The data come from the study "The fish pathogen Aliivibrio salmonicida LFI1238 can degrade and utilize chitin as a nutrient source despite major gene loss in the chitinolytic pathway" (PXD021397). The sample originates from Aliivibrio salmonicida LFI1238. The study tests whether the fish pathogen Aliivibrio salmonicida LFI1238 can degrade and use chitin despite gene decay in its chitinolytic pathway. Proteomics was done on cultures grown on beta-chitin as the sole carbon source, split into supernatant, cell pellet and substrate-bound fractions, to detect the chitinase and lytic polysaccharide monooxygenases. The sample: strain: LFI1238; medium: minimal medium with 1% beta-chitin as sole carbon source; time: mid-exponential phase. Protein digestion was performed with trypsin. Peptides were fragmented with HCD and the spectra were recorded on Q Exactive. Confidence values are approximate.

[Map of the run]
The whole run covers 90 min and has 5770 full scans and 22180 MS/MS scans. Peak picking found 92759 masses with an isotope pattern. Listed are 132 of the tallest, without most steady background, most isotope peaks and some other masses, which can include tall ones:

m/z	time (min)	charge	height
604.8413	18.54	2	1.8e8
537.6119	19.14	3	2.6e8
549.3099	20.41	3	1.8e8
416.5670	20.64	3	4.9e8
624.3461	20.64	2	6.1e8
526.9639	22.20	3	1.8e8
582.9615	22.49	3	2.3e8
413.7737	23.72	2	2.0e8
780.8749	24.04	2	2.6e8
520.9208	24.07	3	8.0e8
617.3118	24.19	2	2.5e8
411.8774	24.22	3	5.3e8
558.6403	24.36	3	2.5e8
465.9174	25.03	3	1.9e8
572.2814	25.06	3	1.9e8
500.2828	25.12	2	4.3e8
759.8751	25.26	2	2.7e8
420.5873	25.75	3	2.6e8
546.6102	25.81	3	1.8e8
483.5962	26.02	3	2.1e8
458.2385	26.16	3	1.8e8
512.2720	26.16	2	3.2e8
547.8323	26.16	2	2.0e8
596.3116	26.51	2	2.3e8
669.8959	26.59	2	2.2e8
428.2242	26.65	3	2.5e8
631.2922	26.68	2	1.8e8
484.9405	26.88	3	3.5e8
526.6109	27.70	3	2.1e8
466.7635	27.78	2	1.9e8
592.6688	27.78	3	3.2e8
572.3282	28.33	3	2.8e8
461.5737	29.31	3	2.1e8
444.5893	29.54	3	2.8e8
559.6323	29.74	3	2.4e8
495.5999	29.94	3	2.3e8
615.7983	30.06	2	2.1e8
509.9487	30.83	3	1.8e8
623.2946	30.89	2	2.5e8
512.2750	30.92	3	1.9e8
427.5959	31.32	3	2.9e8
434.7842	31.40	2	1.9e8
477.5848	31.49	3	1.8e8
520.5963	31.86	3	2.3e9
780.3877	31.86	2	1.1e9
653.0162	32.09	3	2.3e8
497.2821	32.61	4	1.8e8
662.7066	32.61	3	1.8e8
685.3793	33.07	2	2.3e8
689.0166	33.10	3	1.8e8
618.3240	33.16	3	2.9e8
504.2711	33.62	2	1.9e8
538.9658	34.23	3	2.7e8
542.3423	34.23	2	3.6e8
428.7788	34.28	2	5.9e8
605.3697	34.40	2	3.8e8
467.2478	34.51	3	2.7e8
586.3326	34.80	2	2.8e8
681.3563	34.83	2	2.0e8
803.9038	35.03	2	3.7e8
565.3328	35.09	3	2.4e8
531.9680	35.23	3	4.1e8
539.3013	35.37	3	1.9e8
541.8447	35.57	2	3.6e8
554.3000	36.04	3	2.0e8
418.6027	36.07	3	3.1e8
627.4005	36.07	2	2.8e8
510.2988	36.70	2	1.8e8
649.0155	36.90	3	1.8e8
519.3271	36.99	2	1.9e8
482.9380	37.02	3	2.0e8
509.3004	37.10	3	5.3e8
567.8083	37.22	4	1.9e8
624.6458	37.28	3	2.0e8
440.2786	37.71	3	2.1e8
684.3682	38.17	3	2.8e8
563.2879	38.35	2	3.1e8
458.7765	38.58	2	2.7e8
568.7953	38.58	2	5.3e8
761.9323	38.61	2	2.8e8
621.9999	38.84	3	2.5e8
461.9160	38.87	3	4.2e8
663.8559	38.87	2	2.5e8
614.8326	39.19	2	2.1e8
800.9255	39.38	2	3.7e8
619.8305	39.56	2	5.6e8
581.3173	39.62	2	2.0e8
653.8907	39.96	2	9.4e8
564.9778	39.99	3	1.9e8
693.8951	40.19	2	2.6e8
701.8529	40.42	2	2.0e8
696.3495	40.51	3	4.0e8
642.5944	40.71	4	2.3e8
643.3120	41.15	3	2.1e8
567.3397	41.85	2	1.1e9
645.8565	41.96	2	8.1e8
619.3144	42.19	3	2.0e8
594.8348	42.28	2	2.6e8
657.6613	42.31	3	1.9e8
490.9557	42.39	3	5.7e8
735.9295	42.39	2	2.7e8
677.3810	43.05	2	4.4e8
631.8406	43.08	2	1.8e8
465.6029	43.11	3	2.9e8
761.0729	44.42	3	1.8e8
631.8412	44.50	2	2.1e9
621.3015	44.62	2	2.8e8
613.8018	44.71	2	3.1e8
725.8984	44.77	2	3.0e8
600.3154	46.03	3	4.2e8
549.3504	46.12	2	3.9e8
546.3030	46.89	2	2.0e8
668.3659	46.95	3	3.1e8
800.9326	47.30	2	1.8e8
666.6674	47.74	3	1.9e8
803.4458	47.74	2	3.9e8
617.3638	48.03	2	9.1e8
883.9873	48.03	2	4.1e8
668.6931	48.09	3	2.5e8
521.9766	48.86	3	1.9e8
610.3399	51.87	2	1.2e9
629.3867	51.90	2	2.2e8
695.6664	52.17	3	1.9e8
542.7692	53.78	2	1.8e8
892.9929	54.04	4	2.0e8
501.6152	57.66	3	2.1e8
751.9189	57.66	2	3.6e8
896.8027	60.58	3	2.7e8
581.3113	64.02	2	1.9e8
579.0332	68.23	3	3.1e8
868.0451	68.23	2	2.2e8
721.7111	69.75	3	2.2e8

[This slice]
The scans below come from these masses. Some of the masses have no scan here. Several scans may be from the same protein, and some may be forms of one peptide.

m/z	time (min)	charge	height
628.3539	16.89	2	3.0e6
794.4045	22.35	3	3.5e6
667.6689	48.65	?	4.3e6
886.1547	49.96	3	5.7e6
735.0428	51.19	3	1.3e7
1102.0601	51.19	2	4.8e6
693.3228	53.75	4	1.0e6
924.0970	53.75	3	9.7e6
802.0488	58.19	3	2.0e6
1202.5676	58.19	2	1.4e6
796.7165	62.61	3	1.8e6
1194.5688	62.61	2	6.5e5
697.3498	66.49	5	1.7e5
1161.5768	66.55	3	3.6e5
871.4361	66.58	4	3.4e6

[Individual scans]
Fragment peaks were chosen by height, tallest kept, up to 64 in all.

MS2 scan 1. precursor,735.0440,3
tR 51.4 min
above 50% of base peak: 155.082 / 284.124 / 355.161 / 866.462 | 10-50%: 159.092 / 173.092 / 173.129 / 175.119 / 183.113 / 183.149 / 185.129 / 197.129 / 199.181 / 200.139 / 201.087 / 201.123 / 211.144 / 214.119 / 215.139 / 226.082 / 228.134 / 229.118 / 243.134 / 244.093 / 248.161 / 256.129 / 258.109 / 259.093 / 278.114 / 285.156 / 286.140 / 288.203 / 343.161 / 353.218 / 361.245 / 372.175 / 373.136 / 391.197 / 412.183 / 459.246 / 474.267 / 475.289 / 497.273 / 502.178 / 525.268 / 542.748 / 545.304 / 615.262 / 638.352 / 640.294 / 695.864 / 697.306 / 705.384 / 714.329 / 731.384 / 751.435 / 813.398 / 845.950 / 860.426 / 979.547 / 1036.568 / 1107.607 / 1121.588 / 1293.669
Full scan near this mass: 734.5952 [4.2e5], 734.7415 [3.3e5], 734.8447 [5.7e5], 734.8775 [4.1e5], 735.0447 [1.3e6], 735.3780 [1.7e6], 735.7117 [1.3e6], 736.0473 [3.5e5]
Candidates:
- VNEEELVPGEAGIDIYNLTK [high]
Protein: DNA-directed RNA polymerase subunit beta (rpoB, B6ENR3)
Annotation: 284.12 -> internal PGE, 866.46 -> y7, 355.16 -> internal PGEA, 1036.57 -> y9, 638.35 -> y5, 714.33 -> b6, 248.16 -> y2, 695.86 -> y13 2+, 751.44 -> y6, 475.29 -> y4, 502.18 -> internal NEEE, 1107.61 -> y10, 214.12 -> b2, 373.14 -> internal NEE, 343.16 -> b3, 258.11 -> internal GEA, 813.40 -> b7, 286.14 -> internal GID, 545.30 -> y10-H2O 2+, 412.18 -> internal PGEAG, 372.18 -> internal EEL, 1293.67 -> y12, 697.31 -> b6-NH3, 361.25 -> y3, 525.27 -> internal PGEAGI, 979.55 -> y8, 391.20 -> internal IYN

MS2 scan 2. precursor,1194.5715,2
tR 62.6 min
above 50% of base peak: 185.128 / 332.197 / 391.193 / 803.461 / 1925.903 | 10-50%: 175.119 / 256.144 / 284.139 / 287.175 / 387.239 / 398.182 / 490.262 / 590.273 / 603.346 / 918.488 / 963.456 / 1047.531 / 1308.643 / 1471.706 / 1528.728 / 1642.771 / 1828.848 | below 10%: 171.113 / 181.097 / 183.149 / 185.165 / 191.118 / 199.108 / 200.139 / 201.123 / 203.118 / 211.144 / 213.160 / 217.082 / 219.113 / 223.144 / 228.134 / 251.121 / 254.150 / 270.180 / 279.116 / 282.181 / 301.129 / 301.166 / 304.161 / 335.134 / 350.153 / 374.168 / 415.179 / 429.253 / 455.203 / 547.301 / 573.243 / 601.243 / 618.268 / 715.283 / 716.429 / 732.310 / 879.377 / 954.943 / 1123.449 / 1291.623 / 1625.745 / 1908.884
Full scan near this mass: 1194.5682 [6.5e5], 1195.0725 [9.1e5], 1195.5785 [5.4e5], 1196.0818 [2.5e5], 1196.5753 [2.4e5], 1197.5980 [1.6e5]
Candidates:
- IAFMPWNGYNFEDSILVSER [high]
Protein: DNA-directed RNA polymerase subunit beta (rpoB, B6ENR3)
Annotation: 332.20 -> b3, 391.19 -> y3, 185.13 -> b2, 1925.90 -> y16, 803.46 -> y7, 1528.73 -> y13, 284.14 -> internal PW, 1308.64 -> y11, 1642.77 -> y14, 256.14 -> internal PW-CO, 603.35 -> y5, 175.12 -> y1, 398.18 -> internal PWN, 490.26 -> y4, 1047.53 -> y9, 918.49 -> y8, 1471.71 -> y12, 963.46 -> y16 2+, 1828.85 -> y15, 1908.88 -> y16-NH3, 455.20 -> internal PWNG, 954.94 -> y16-NH3 2+, 716.43 -> y6, 304.16 -> y2, 251.12 -> internal FM-CO, 1625.75 -> y14-NH3, 1291.62 -> y11-NH3, 185.17 -> internal LV-CO, 219.11 -> internal AF, 279.12 -> internal FM, 201.12 -> internal SI, 618.27 -> internal PWNGY, 213.16 -> internal LV, 732.31 -> internal PWNGYN, 374.17 -> y3-NH3, 350.15 -> internal AFM, 217.08 -> internal SE, 335.13 -> internal NGY, 301.13 -> internal WN, 415.18 -> internal MPW, 191.12 -> internal AF-CO

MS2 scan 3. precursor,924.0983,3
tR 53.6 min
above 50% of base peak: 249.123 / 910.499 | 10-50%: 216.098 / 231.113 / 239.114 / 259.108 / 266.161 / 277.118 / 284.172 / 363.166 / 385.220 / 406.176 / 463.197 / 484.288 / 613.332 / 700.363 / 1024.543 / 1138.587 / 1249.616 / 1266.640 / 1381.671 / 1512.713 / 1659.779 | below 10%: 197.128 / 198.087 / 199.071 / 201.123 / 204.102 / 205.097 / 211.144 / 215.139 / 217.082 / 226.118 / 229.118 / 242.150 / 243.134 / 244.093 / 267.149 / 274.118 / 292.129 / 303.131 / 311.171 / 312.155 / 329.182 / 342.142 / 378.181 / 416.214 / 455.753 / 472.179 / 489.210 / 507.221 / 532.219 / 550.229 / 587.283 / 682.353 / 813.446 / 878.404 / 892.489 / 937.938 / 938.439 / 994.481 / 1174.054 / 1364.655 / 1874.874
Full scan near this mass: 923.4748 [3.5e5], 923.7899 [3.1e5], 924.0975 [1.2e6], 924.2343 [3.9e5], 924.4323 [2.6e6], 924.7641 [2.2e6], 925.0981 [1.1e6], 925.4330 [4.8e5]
Candidates:
- EFFGSSQLSQFMDQNNPLSEVTHK [high]
Protein: DNA-directed RNA polymerase subunit beta (rpoB, B6ENR3)
Annotation: 249.12 -> a2, 910.50 -> y8, 277.12 -> b2, 700.36 -> y6, 216.10 -> internal SQ, 385.22 -> y3, 406.18 -> b3-H2O, 259.11 -> b2-H2O, 284.17 -> y2, 1381.67 -> y12, 1024.54 -> y9, 239.11 -> internal TH, 484.29 -> y4, 1138.59 -> y10, 463.20 -> b4-H2O, 1512.71 -> y13, 266.16 -> y2-H2O, 613.33 -> y5, 1249.62 -> y11-NH3, 1266.64 -> y11, 1659.78 -> y14, 363.17 -> internal SQF, 201.12 -> internal LS, 205.10 -> internal FG, 329.18 -> internal SQL, 292.13 -> internal FGS, 455.75 -> y8 2+, 274.12 -> internal FGS-H2O, 938.44 -> y16 2+ M+1, 550.23 -> b5-H2O, 813.45 -> y7, 311.17 -> internal SQL-H2O, 211.14 -> internal PL, 244.09 -> internal DQ, 198.09 -> internal SQ-H2O, 242.15 -> internal QL, 892.49 -> y8-H2O, 1874.87 -> y16, 937.94 -> y16 2+, 1364.66 -> y12-NH3, 1174.05 -> y21 2+, 472.18 -> internal DQNN, 217.08 -> internal SE, 416.21 -> internal SSQL, 878.40 -> b8-H2O, 229.12 -> internal EV, 994.48 -> y17 2+, 199.07 -> internal SE-H2O, 303.13 -> internal SSQ, 682.35 -> y6-H2O

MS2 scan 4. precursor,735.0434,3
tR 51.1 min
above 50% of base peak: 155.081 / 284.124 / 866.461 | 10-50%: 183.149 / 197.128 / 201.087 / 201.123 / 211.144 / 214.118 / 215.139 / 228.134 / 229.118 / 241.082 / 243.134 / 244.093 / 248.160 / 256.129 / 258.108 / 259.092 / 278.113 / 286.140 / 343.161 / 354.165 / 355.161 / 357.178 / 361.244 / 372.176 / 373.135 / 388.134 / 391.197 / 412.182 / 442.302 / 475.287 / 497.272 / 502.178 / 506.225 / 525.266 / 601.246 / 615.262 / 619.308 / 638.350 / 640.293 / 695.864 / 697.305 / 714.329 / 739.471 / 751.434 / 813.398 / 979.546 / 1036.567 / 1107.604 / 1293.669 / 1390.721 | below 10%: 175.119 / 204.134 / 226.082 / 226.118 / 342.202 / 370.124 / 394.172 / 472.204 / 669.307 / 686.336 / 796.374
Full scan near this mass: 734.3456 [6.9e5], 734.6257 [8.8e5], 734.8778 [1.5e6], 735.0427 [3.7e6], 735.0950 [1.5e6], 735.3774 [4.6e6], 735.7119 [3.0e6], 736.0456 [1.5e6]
The same precursor as scan 1 and at about the same time. Shared peaks include scan 1's y5, y6, y7, y8, y9, y10, y12 and y13 2+.
Candidates:
- VNEEELVPGEAGIDIYNLTK [high]
Protein: DNA-directed RNA polymerase subunit beta (rpoB, B6ENR3)
Annotation: 284.12 -> internal PGE, 866.46 -> y7, 155.08 -> internal PG, 355.16 -> internal PGEA, 638.35 -> y5, 1036.57 -> y9, 714.33 -> b6, 695.86 -> y13 2+, 248.16 -> y2, 751.43 -> y6, 244.09 -> internal NE, 475.29 -> y4, 502.18 -> internal NEEE, 1107.60 -> y10, 278.11 -> internal YN, 373.14 -> internal NEE, 243.13 -> internal EL, 259.09 -> internal EE, 372.18 -> internal EEL, 412.18 -> internal PGEAG, 214.12 -> b2, 697.31 -> b6-NH3, 343.16 -> b3, 813.40 -> b7, 201.12 -> internal ID-CO, 229.12 -> internal ID, 258.11 -> internal GEA, 361.24 -> y3, 601.25 -> b5, 1293.67 -> y12, 979.55 -> y8, 1390.72 -> y13, 241.08 -> internal EE-H2O, 525.27 -> internal PGEAGI, 215.14 -> internal LT, 391.20 -> internal IYN, 506.23 -> internal DIYN, 388.13 -> internal EEE, 201.09 -> internal EA, 354.17 -> internal EEL-H2O, 197.13 -> internal VP, 286.14 -> internal GID, 228.13 -> internal NL, 357.18 -> internal AGID, 796.37 -> b7-NH3, 472.20 -> b4, 342.20 -> internal ELV, 686.34 -> a6, 226.08 -> internal NE-H2O, 370.12 -> internal EEE-H2O

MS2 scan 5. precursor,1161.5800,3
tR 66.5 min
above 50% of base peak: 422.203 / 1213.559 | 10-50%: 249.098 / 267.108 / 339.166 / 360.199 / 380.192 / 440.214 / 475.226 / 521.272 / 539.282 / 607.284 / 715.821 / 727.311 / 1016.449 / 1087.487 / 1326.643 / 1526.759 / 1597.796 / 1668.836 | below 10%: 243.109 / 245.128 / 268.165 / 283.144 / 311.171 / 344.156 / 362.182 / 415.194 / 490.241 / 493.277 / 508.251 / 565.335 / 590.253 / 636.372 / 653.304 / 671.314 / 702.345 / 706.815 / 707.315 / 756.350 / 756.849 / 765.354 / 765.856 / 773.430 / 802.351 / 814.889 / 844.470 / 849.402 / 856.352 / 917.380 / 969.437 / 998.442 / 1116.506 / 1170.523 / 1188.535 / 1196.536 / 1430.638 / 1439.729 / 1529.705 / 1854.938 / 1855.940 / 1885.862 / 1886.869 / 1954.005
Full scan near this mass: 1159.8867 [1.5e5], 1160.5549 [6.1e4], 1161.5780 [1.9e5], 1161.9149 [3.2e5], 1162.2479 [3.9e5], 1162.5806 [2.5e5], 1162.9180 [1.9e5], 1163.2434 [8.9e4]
Candidates:
- EHIQYMDVATNQVVSVAASLIPFLEHDDANR [fairly high]
Protein: DNA-directed RNA polymerase subunit beta (rpoB, B6ENR3)
Annotation: 1213.56 -> y10, 267.11 -> b2, 380.19 -> b3, 1326.64 -> y11, 607.28 -> y10 2+, 249.10 -> b2-H2O, 360.20 -> y3, 715.82 -> b12 2+, 1526.76 -> y13, 475.23 -> y4, 1016.45 -> b8, 1668.84 -> y15, 727.31 -> y6, 1597.80 -> y14, 1087.49 -> b9, 765.86 -> b13 2+ M+1, 765.35 -> b13 2+, 1439.73 -> y12, 490.24 -> b4-H2O, 508.25 -> b4, 671.31 -> b5, 856.35 -> y7, 1855.94 -> y17 M+1, 707.32 -> b12-NH3 2+, 917.38 -> b7, 243.11 -> internal NQ, 849.40 -> b15-H2O 2+, 756.85 -> b13-NH3 2+, 706.82 -> b12-H2O 2+, 1196.54 -> y10-NH3, 362.18 -> b3-H2O, 1854.94 -> y17, 969.44 -> y8, 344.16 -> internal TNQ, 653.30 -> b5-H2O, 245.13 -> internal PF, 1188.54 -> b10, 756.35 -> b13-H2O 2+, 1430.64 -> b12, 1529.71 -> b13, 415.19 -> internal ATNQ, 802.35 -> b6, 1116.51 -> y9, 590.25 -> y5, 1954.01 -> y18, 814.89 -> b14 2+, 998.44 -> b8-H2O, 1170.52 -> b10-H2O

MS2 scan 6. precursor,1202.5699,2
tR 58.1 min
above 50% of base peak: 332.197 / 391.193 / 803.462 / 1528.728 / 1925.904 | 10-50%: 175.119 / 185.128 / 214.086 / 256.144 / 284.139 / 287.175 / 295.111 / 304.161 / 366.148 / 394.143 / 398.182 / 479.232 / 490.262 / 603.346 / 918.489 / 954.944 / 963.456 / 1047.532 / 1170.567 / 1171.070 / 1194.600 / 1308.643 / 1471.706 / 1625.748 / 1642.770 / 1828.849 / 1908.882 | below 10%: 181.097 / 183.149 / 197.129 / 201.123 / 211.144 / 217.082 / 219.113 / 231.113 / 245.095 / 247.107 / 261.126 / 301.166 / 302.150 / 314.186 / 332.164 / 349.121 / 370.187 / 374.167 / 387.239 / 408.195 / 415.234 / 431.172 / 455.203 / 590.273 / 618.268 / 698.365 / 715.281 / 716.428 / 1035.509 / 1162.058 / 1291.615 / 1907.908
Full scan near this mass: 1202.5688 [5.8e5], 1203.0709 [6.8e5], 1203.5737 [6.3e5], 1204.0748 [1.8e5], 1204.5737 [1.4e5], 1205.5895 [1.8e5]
Relative to scan 2, the neutral mass is about 16.00 Da heavier. Recurring here: scan 2's y9, y11, y12, y13, y14, y15, y16 and y16 2+.
Candidates:
- IAFM[Oxidation]PWNGYNFEDSILVSER [high]
Protein: DNA-directed RNA polymerase subunit beta (rpoB, B6ENR3)
Annotation: 332.20 -> b3, 391.19 -> y3, 1925.90 -> y16, 1528.73 -> y13, 803.46 -> y7, 1308.64 -> y11, 1642.77 -> y14, 603.35 -> y5, 185.13 -> b2, 490.26 -> y4, 175.12 -> y1, 284.14 -> internal PW, 398.18 -> internal PWN, 479.23 -> b4, 256.14 -> internal PW-CO, 1194.60 -> y10, 295.11 -> internal FM[Oxidation], 918.49 -> y8, 1047.53 -> y9, 1171.07 -> prec-CH4SO 2+ M+1, 1471.71 -> y12, 963.46 -> y16 2+, 366.15 -> internal AFM[Oxidation], 1908.88 -> y16-NH3, 304.16 -> y2, 1625.75 -> y14-NH3, 1170.57 -> prec-CH4SO 2+, 954.94 -> y16-NH3 2+, 1828.85 -> y15, 1291.62 -> y11-NH3, 716.43 -> y6, 415.23 -> b4-CH4SO, 455.20 -> internal PWNG, 374.17 -> y3-NH3, 698.37 -> b6-CH4SO, 219.11 -> internal AF, 201.12 -> internal SI, 618.27 -> internal PWNGY, 245.10 -> internal M[Oxidation]P, 217.08 -> internal SE, 314.19 -> b3-H2O, 431.17 -> internal M[Oxidation]PW, 1907.91 -> y16-H2O

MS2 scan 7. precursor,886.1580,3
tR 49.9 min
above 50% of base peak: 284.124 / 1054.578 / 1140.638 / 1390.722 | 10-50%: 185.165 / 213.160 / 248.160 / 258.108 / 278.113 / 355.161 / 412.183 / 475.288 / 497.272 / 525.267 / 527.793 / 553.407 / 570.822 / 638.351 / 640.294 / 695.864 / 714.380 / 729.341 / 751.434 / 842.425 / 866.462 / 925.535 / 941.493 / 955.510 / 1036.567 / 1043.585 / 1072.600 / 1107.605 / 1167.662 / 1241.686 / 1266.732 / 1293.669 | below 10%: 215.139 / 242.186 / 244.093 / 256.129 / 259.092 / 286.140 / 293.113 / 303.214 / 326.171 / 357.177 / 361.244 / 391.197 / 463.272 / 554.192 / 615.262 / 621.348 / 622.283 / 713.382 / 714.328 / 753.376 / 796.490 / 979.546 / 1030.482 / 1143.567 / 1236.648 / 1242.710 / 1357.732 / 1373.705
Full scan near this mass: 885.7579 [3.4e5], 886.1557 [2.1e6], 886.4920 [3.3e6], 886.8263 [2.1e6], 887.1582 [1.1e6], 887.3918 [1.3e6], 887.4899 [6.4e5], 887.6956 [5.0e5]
Relative to scan 1, the neutral mass is about 453.34 Da heavier. The peaks in common include scan 1's y5, y6, y7, y8, y9, y10, y12 and y13 2+. Moved by the same mass: that scan's b3 to 796.49 (b7 here), b6 to 1167.66 (b10 here), b7 to 1266.73 (b11 here).
Candidates:
- IVIKVNEEELVPGEAGIDIYNLTK [high]
Protein: DNA-directed RNA polymerase subunit beta (rpoB, B6ENR3)
Annotation: 1390.72 -> y13, 1054.58 -> b9, 284.12 -> internal PGE, 695.86 -> y13 2+, 1036.57 -> y9, 213.16 -> b2, 185.17 -> a2, 355.16 -> internal PGEA, 1167.66 -> b10, 866.46 -> y7, 638.35 -> y5, 1107.61 -> y10, 751.43 -> y6, 1266.73 -> b11, 248.16 -> y2, 527.79 -> b9 2+, 1293.67 -> y12, 475.29 -> y4, 553.41 -> b5, 525.27 -> internal PGEAGI, 925.54 -> b8, 412.18 -> internal PGEAG, 258.11 -> internal GEA, 278.11 -> internal YN, 361.24 -> y3, 979.55 -> y8, 242.19 -> internal IK, 796.49 -> b7, 1373.71 -> y13-NH3, 391.20 -> internal IYN, 259.09 -> internal EE, 1236.65 -> y11, 463.27 -> b8 2+, 286.14 -> internal GID, 244.09 -> internal NE, 215.14 -> internal LT, 357.18 -> internal AGID

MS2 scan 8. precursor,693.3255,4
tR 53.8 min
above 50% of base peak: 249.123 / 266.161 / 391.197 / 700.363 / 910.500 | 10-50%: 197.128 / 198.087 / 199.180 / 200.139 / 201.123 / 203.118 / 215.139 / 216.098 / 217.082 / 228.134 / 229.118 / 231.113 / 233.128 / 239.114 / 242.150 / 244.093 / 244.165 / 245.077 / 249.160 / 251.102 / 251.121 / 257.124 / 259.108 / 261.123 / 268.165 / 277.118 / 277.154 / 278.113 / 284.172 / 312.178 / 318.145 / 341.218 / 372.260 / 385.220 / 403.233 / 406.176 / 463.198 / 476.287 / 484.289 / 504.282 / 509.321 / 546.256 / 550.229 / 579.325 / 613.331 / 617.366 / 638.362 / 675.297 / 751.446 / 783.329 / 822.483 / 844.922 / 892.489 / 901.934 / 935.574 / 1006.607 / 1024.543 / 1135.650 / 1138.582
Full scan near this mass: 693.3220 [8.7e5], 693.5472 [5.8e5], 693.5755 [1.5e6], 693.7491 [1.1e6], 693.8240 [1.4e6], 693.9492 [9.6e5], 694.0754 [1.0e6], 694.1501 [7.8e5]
The same neutral mass as scan 3, in a different charge state and at about the same time. Recurring here: scan 3's y2, y3, y4, y5, y6, y8, y9 and y10.
Candidates:
- EFFGSSQLSQFMDQNNPLSEVTHK [fairly high]
Protein: DNA-directed RNA polymerase subunit beta (rpoB, B6ENR3)
Annotation: 910.50 -> y8, 249.12 -> a2, 266.16 -> y2-H2O, 700.36 -> y6, 385.22 -> y3, 284.17 -> y2, 277.12 -> b2, 406.18 -> b3-H2O, 1024.54 -> y9, 259.11 -> b2-H2O, 484.29 -> y4, 892.49 -> y8-H2O, 463.20 -> b4-H2O, 550.23 -> b5-H2O, 1138.58 -> y10, 613.33 -> y5, 783.33 -> b7
Another precursor seems to contribute: LYNIIPYGIDEAGQIDYEEMEALAIEHKPK [z=5] - 244.17 -> y2, 277.15 -> b2, 372.26 -> y3, 391.20 -> b3, 504.28 -> b4, 509.32 -> y4, 617.37 -> b5, 638.36 -> y5, 751.45 -> y6, 822.48 -> y7, 935.57 -> y8, 1006.61 -> y9, 1135.65 -> y10

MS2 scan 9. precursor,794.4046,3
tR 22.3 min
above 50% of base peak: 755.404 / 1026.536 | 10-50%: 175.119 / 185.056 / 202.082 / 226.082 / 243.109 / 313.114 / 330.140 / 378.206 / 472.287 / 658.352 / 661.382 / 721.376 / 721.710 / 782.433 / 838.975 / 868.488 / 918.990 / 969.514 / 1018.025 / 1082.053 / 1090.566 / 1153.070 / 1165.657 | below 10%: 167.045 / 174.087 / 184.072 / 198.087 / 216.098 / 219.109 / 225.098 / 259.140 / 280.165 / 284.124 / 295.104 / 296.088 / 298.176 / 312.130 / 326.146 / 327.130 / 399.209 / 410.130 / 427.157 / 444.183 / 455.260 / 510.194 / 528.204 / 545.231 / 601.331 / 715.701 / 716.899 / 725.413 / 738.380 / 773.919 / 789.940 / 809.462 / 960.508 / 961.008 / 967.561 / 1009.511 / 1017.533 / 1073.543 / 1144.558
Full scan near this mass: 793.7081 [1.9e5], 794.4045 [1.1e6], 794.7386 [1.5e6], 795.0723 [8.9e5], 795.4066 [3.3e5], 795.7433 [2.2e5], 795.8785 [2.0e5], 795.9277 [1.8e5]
Candidates:
- SNQNTC[Carbamidomethyl]INQRPTVLPGEPVTR [high]
Protein: DNA-directed RNA polymerase subunit beta (rpoB, B6ENR3)
Annotation: 755.40 -> y7, 1026.54 -> y18 2+, 782.43 -> y14 2+, 969.51 -> y17 2+, 472.29 -> y4, 918.99 -> y16 2+, 202.08 -> b2, 838.98 -> y15 2+, 1165.66 -> y11, 378.21 -> y7 2+, 1018.03 -> y18-NH3 2+, 313.11 -> b3-NH3, 868.49 -> y8, 661.38 -> y12 2+, 175.12 -> y1, 1082.05 -> y19-NH3 2+, 243.11 -> internal NQ, 1090.57 -> y19 2+, 330.14 -> b3, 185.06 -> b2-NH3, 658.35 -> y6, 725.41 -> y13 2+, 284.12 -> internal PGE, 1017.53 -> y18-H2O 2+, 528.20 -> b5-NH3, 455.26 -> y4-NH3, 399.21 -> internal NQR, 961.01 -> y17-NH3 2+, 427.16 -> b4-NH3, 444.18 -> b4, 280.17 -> internal PTV-H2O, 184.07 -> b2-H2O, 259.14 -> y2-NH3, 738.38 -> y7-NH3, 298.18 -> internal PTV, 716.90 -> y13-NH3 2+, 967.56 -> y9, 545.23 -> b5, 198.09 -> internal NT-H2O, 773.92 -> y14-NH3 2+, 216.10 -> internal NT, 174.09 -> a2, 960.51 -> y17-H2O 2+, 601.33 -> y5, 312.13 -> b3-H2O

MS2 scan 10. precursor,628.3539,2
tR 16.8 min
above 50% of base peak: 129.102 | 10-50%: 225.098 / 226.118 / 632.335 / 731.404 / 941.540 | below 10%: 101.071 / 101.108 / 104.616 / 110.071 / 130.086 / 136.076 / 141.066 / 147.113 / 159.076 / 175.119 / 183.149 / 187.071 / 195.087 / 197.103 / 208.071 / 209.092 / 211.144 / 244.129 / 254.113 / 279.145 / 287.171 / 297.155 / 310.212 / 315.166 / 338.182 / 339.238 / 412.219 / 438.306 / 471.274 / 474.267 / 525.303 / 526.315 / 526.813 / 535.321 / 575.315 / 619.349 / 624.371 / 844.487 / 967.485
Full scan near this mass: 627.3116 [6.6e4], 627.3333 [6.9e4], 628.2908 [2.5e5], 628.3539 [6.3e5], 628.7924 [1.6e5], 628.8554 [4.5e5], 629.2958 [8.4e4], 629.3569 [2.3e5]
Candidates:
- ADKPLVGTGIER [high]
Protein: DNA-directed RNA polymerase subunit beta (rpoB, B6ENR3)
Annotation: 941.54 -> y9, 632.34 -> y6, 731.40 -> y7, 175.12 -> y1, 535.32 -> y10 2+, 844.49 -> y8, 297.16 -> b3-H2O, 471.27 -> y9 2+, 310.21 -> internal PLV, 575.32 -> y5, 624.37 -> b6, 474.27 -> y4, 187.07 -> b2, 619.35 -> prec-H2O 2+, 315.17 -> b3, 412.22 -> b4, 159.08 -> a2, 525.30 -> b5, 287.17 -> a3, 526.81 -> y10-NH3 2+, 526.32 -> y10-H2O 2+, 101.11 -> immonium K, 339.24 -> internal KPL, 438.31 -> internal KPLV

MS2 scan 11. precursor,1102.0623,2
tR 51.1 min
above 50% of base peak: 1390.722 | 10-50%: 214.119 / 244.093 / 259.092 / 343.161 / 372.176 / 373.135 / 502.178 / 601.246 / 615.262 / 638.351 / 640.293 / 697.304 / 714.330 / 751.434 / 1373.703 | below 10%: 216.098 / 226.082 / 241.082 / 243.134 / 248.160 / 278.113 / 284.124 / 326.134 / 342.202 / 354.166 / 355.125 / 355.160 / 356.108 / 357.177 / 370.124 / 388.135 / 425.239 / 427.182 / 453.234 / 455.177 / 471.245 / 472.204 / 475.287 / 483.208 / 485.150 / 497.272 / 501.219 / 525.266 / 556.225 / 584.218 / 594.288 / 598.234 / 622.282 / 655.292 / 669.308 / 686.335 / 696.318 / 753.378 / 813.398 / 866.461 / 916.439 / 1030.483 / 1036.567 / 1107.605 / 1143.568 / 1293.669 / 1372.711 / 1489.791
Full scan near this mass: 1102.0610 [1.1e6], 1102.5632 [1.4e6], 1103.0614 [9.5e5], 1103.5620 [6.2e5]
Same neutral mass as scan 1, at another charge and at about the same time. The peaks in common include that scan's y2, y4, y5, y6, y7, y9, y10 and y12.
Candidates:
- VNEEELVPGEAGIDIYNLTK [high]
Protein: DNA-directed RNA polymerase subunit beta (rpoB, B6ENR3)
Annotation: 1390.72 -> y13, 502.18 -> internal NEEE, 244.09 -> internal NE, 714.33 -> b6, 373.14 -> internal NEE, 751.43 -> y6, 259.09 -> internal EE, 343.16 -> b3, 214.12 -> b2, 372.18 -> internal EEL, 638.35 -> y5, 697.30 -> b6-NH3, 601.25 -> b5, 1373.70 -> y13-NH3, 241.08 -> internal EE-H2O, 388.14 -> internal EEE, 866.46 -> y7, 525.27 -> internal PGEAGI, 284.12 -> internal PGE, 472.20 -> b4, 243.13 -> internal EL, 1107.61 -> y10, 1489.79 -> y14, 1036.57 -> y9, 696.32 -> b6-H2O, 354.17 -> internal EEL-H2O, 370.12 -> internal EEE-H2O, 686.34 -> a6, 355.16 -> internal PGEA, 1372.71 -> y13-H2O, 475.29 -> y4, 455.18 -> b4-NH3, 226.08 -> internal NE-H2O, 355.13 -> internal NEE-H2O, 342.20 -> internal ELV, 813.40 -> b7, 248.16 -> y2, 584.22 -> b5-NH3, 471.25 -> internal EELV, 1293.67 -> y12, 357.18 -> internal AGID, 216.10 -> internal NE-CO, 501.22 -> internal EEEL, 326.13 -> b3-NH3, 278.11 -> internal YN

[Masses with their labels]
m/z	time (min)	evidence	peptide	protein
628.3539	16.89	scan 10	ADKPLVGTGIER	rpoB
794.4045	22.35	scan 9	SNQNTC[Carbamidomethyl]INQRPTVLPGEPVTR	rpoB
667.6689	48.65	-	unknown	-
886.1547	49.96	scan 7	IVIKVNEEELVPGEAGIDIYNLTK	rpoB
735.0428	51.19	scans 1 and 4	VNEEELVPGEAGIDIYNLTK	rpoB
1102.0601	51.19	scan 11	VNEEELVPGEAGIDIYNLTK	rpoB
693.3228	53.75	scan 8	EFFGSSQLSQFMDQNNPLSEVTHK	rpoB
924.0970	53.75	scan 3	EFFGSSQLSQFMDQNNPLSEVTHK	rpoB
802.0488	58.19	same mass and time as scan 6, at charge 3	IAFM[Oxidation]PWNGYNFEDSILVSER	rpoB
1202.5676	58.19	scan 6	IAFM[Oxidation]PWNGYNFEDSILVSER	rpoB
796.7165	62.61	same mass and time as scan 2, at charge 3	IAFMPWNGYNFEDSILVSER	rpoB
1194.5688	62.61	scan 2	IAFMPWNGYNFEDSILVSER	rpoB
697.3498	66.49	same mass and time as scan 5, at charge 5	EHIQYMDVATNQVVSVAASLIPFLEHDDANR	rpoB
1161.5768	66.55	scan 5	EHIQYMDVATNQVVSVAASLIPFLEHDDANR	rpoB
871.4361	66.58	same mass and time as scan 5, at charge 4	EHIQYMDVATNQVVSVAASLIPFLEHDDANR	rpoB

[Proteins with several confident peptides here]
- Scans 1, 2, 3, 4, 5, 6, 7, 8, 9, 10 and 11: 7 peptides of DNA-directed RNA polymerase subunit beta (rpoB, B6ENR3). These scans cover residues 504-527, 648-678, 695-706, 732-755, 759-779 and 802-821 of its 1342 residues.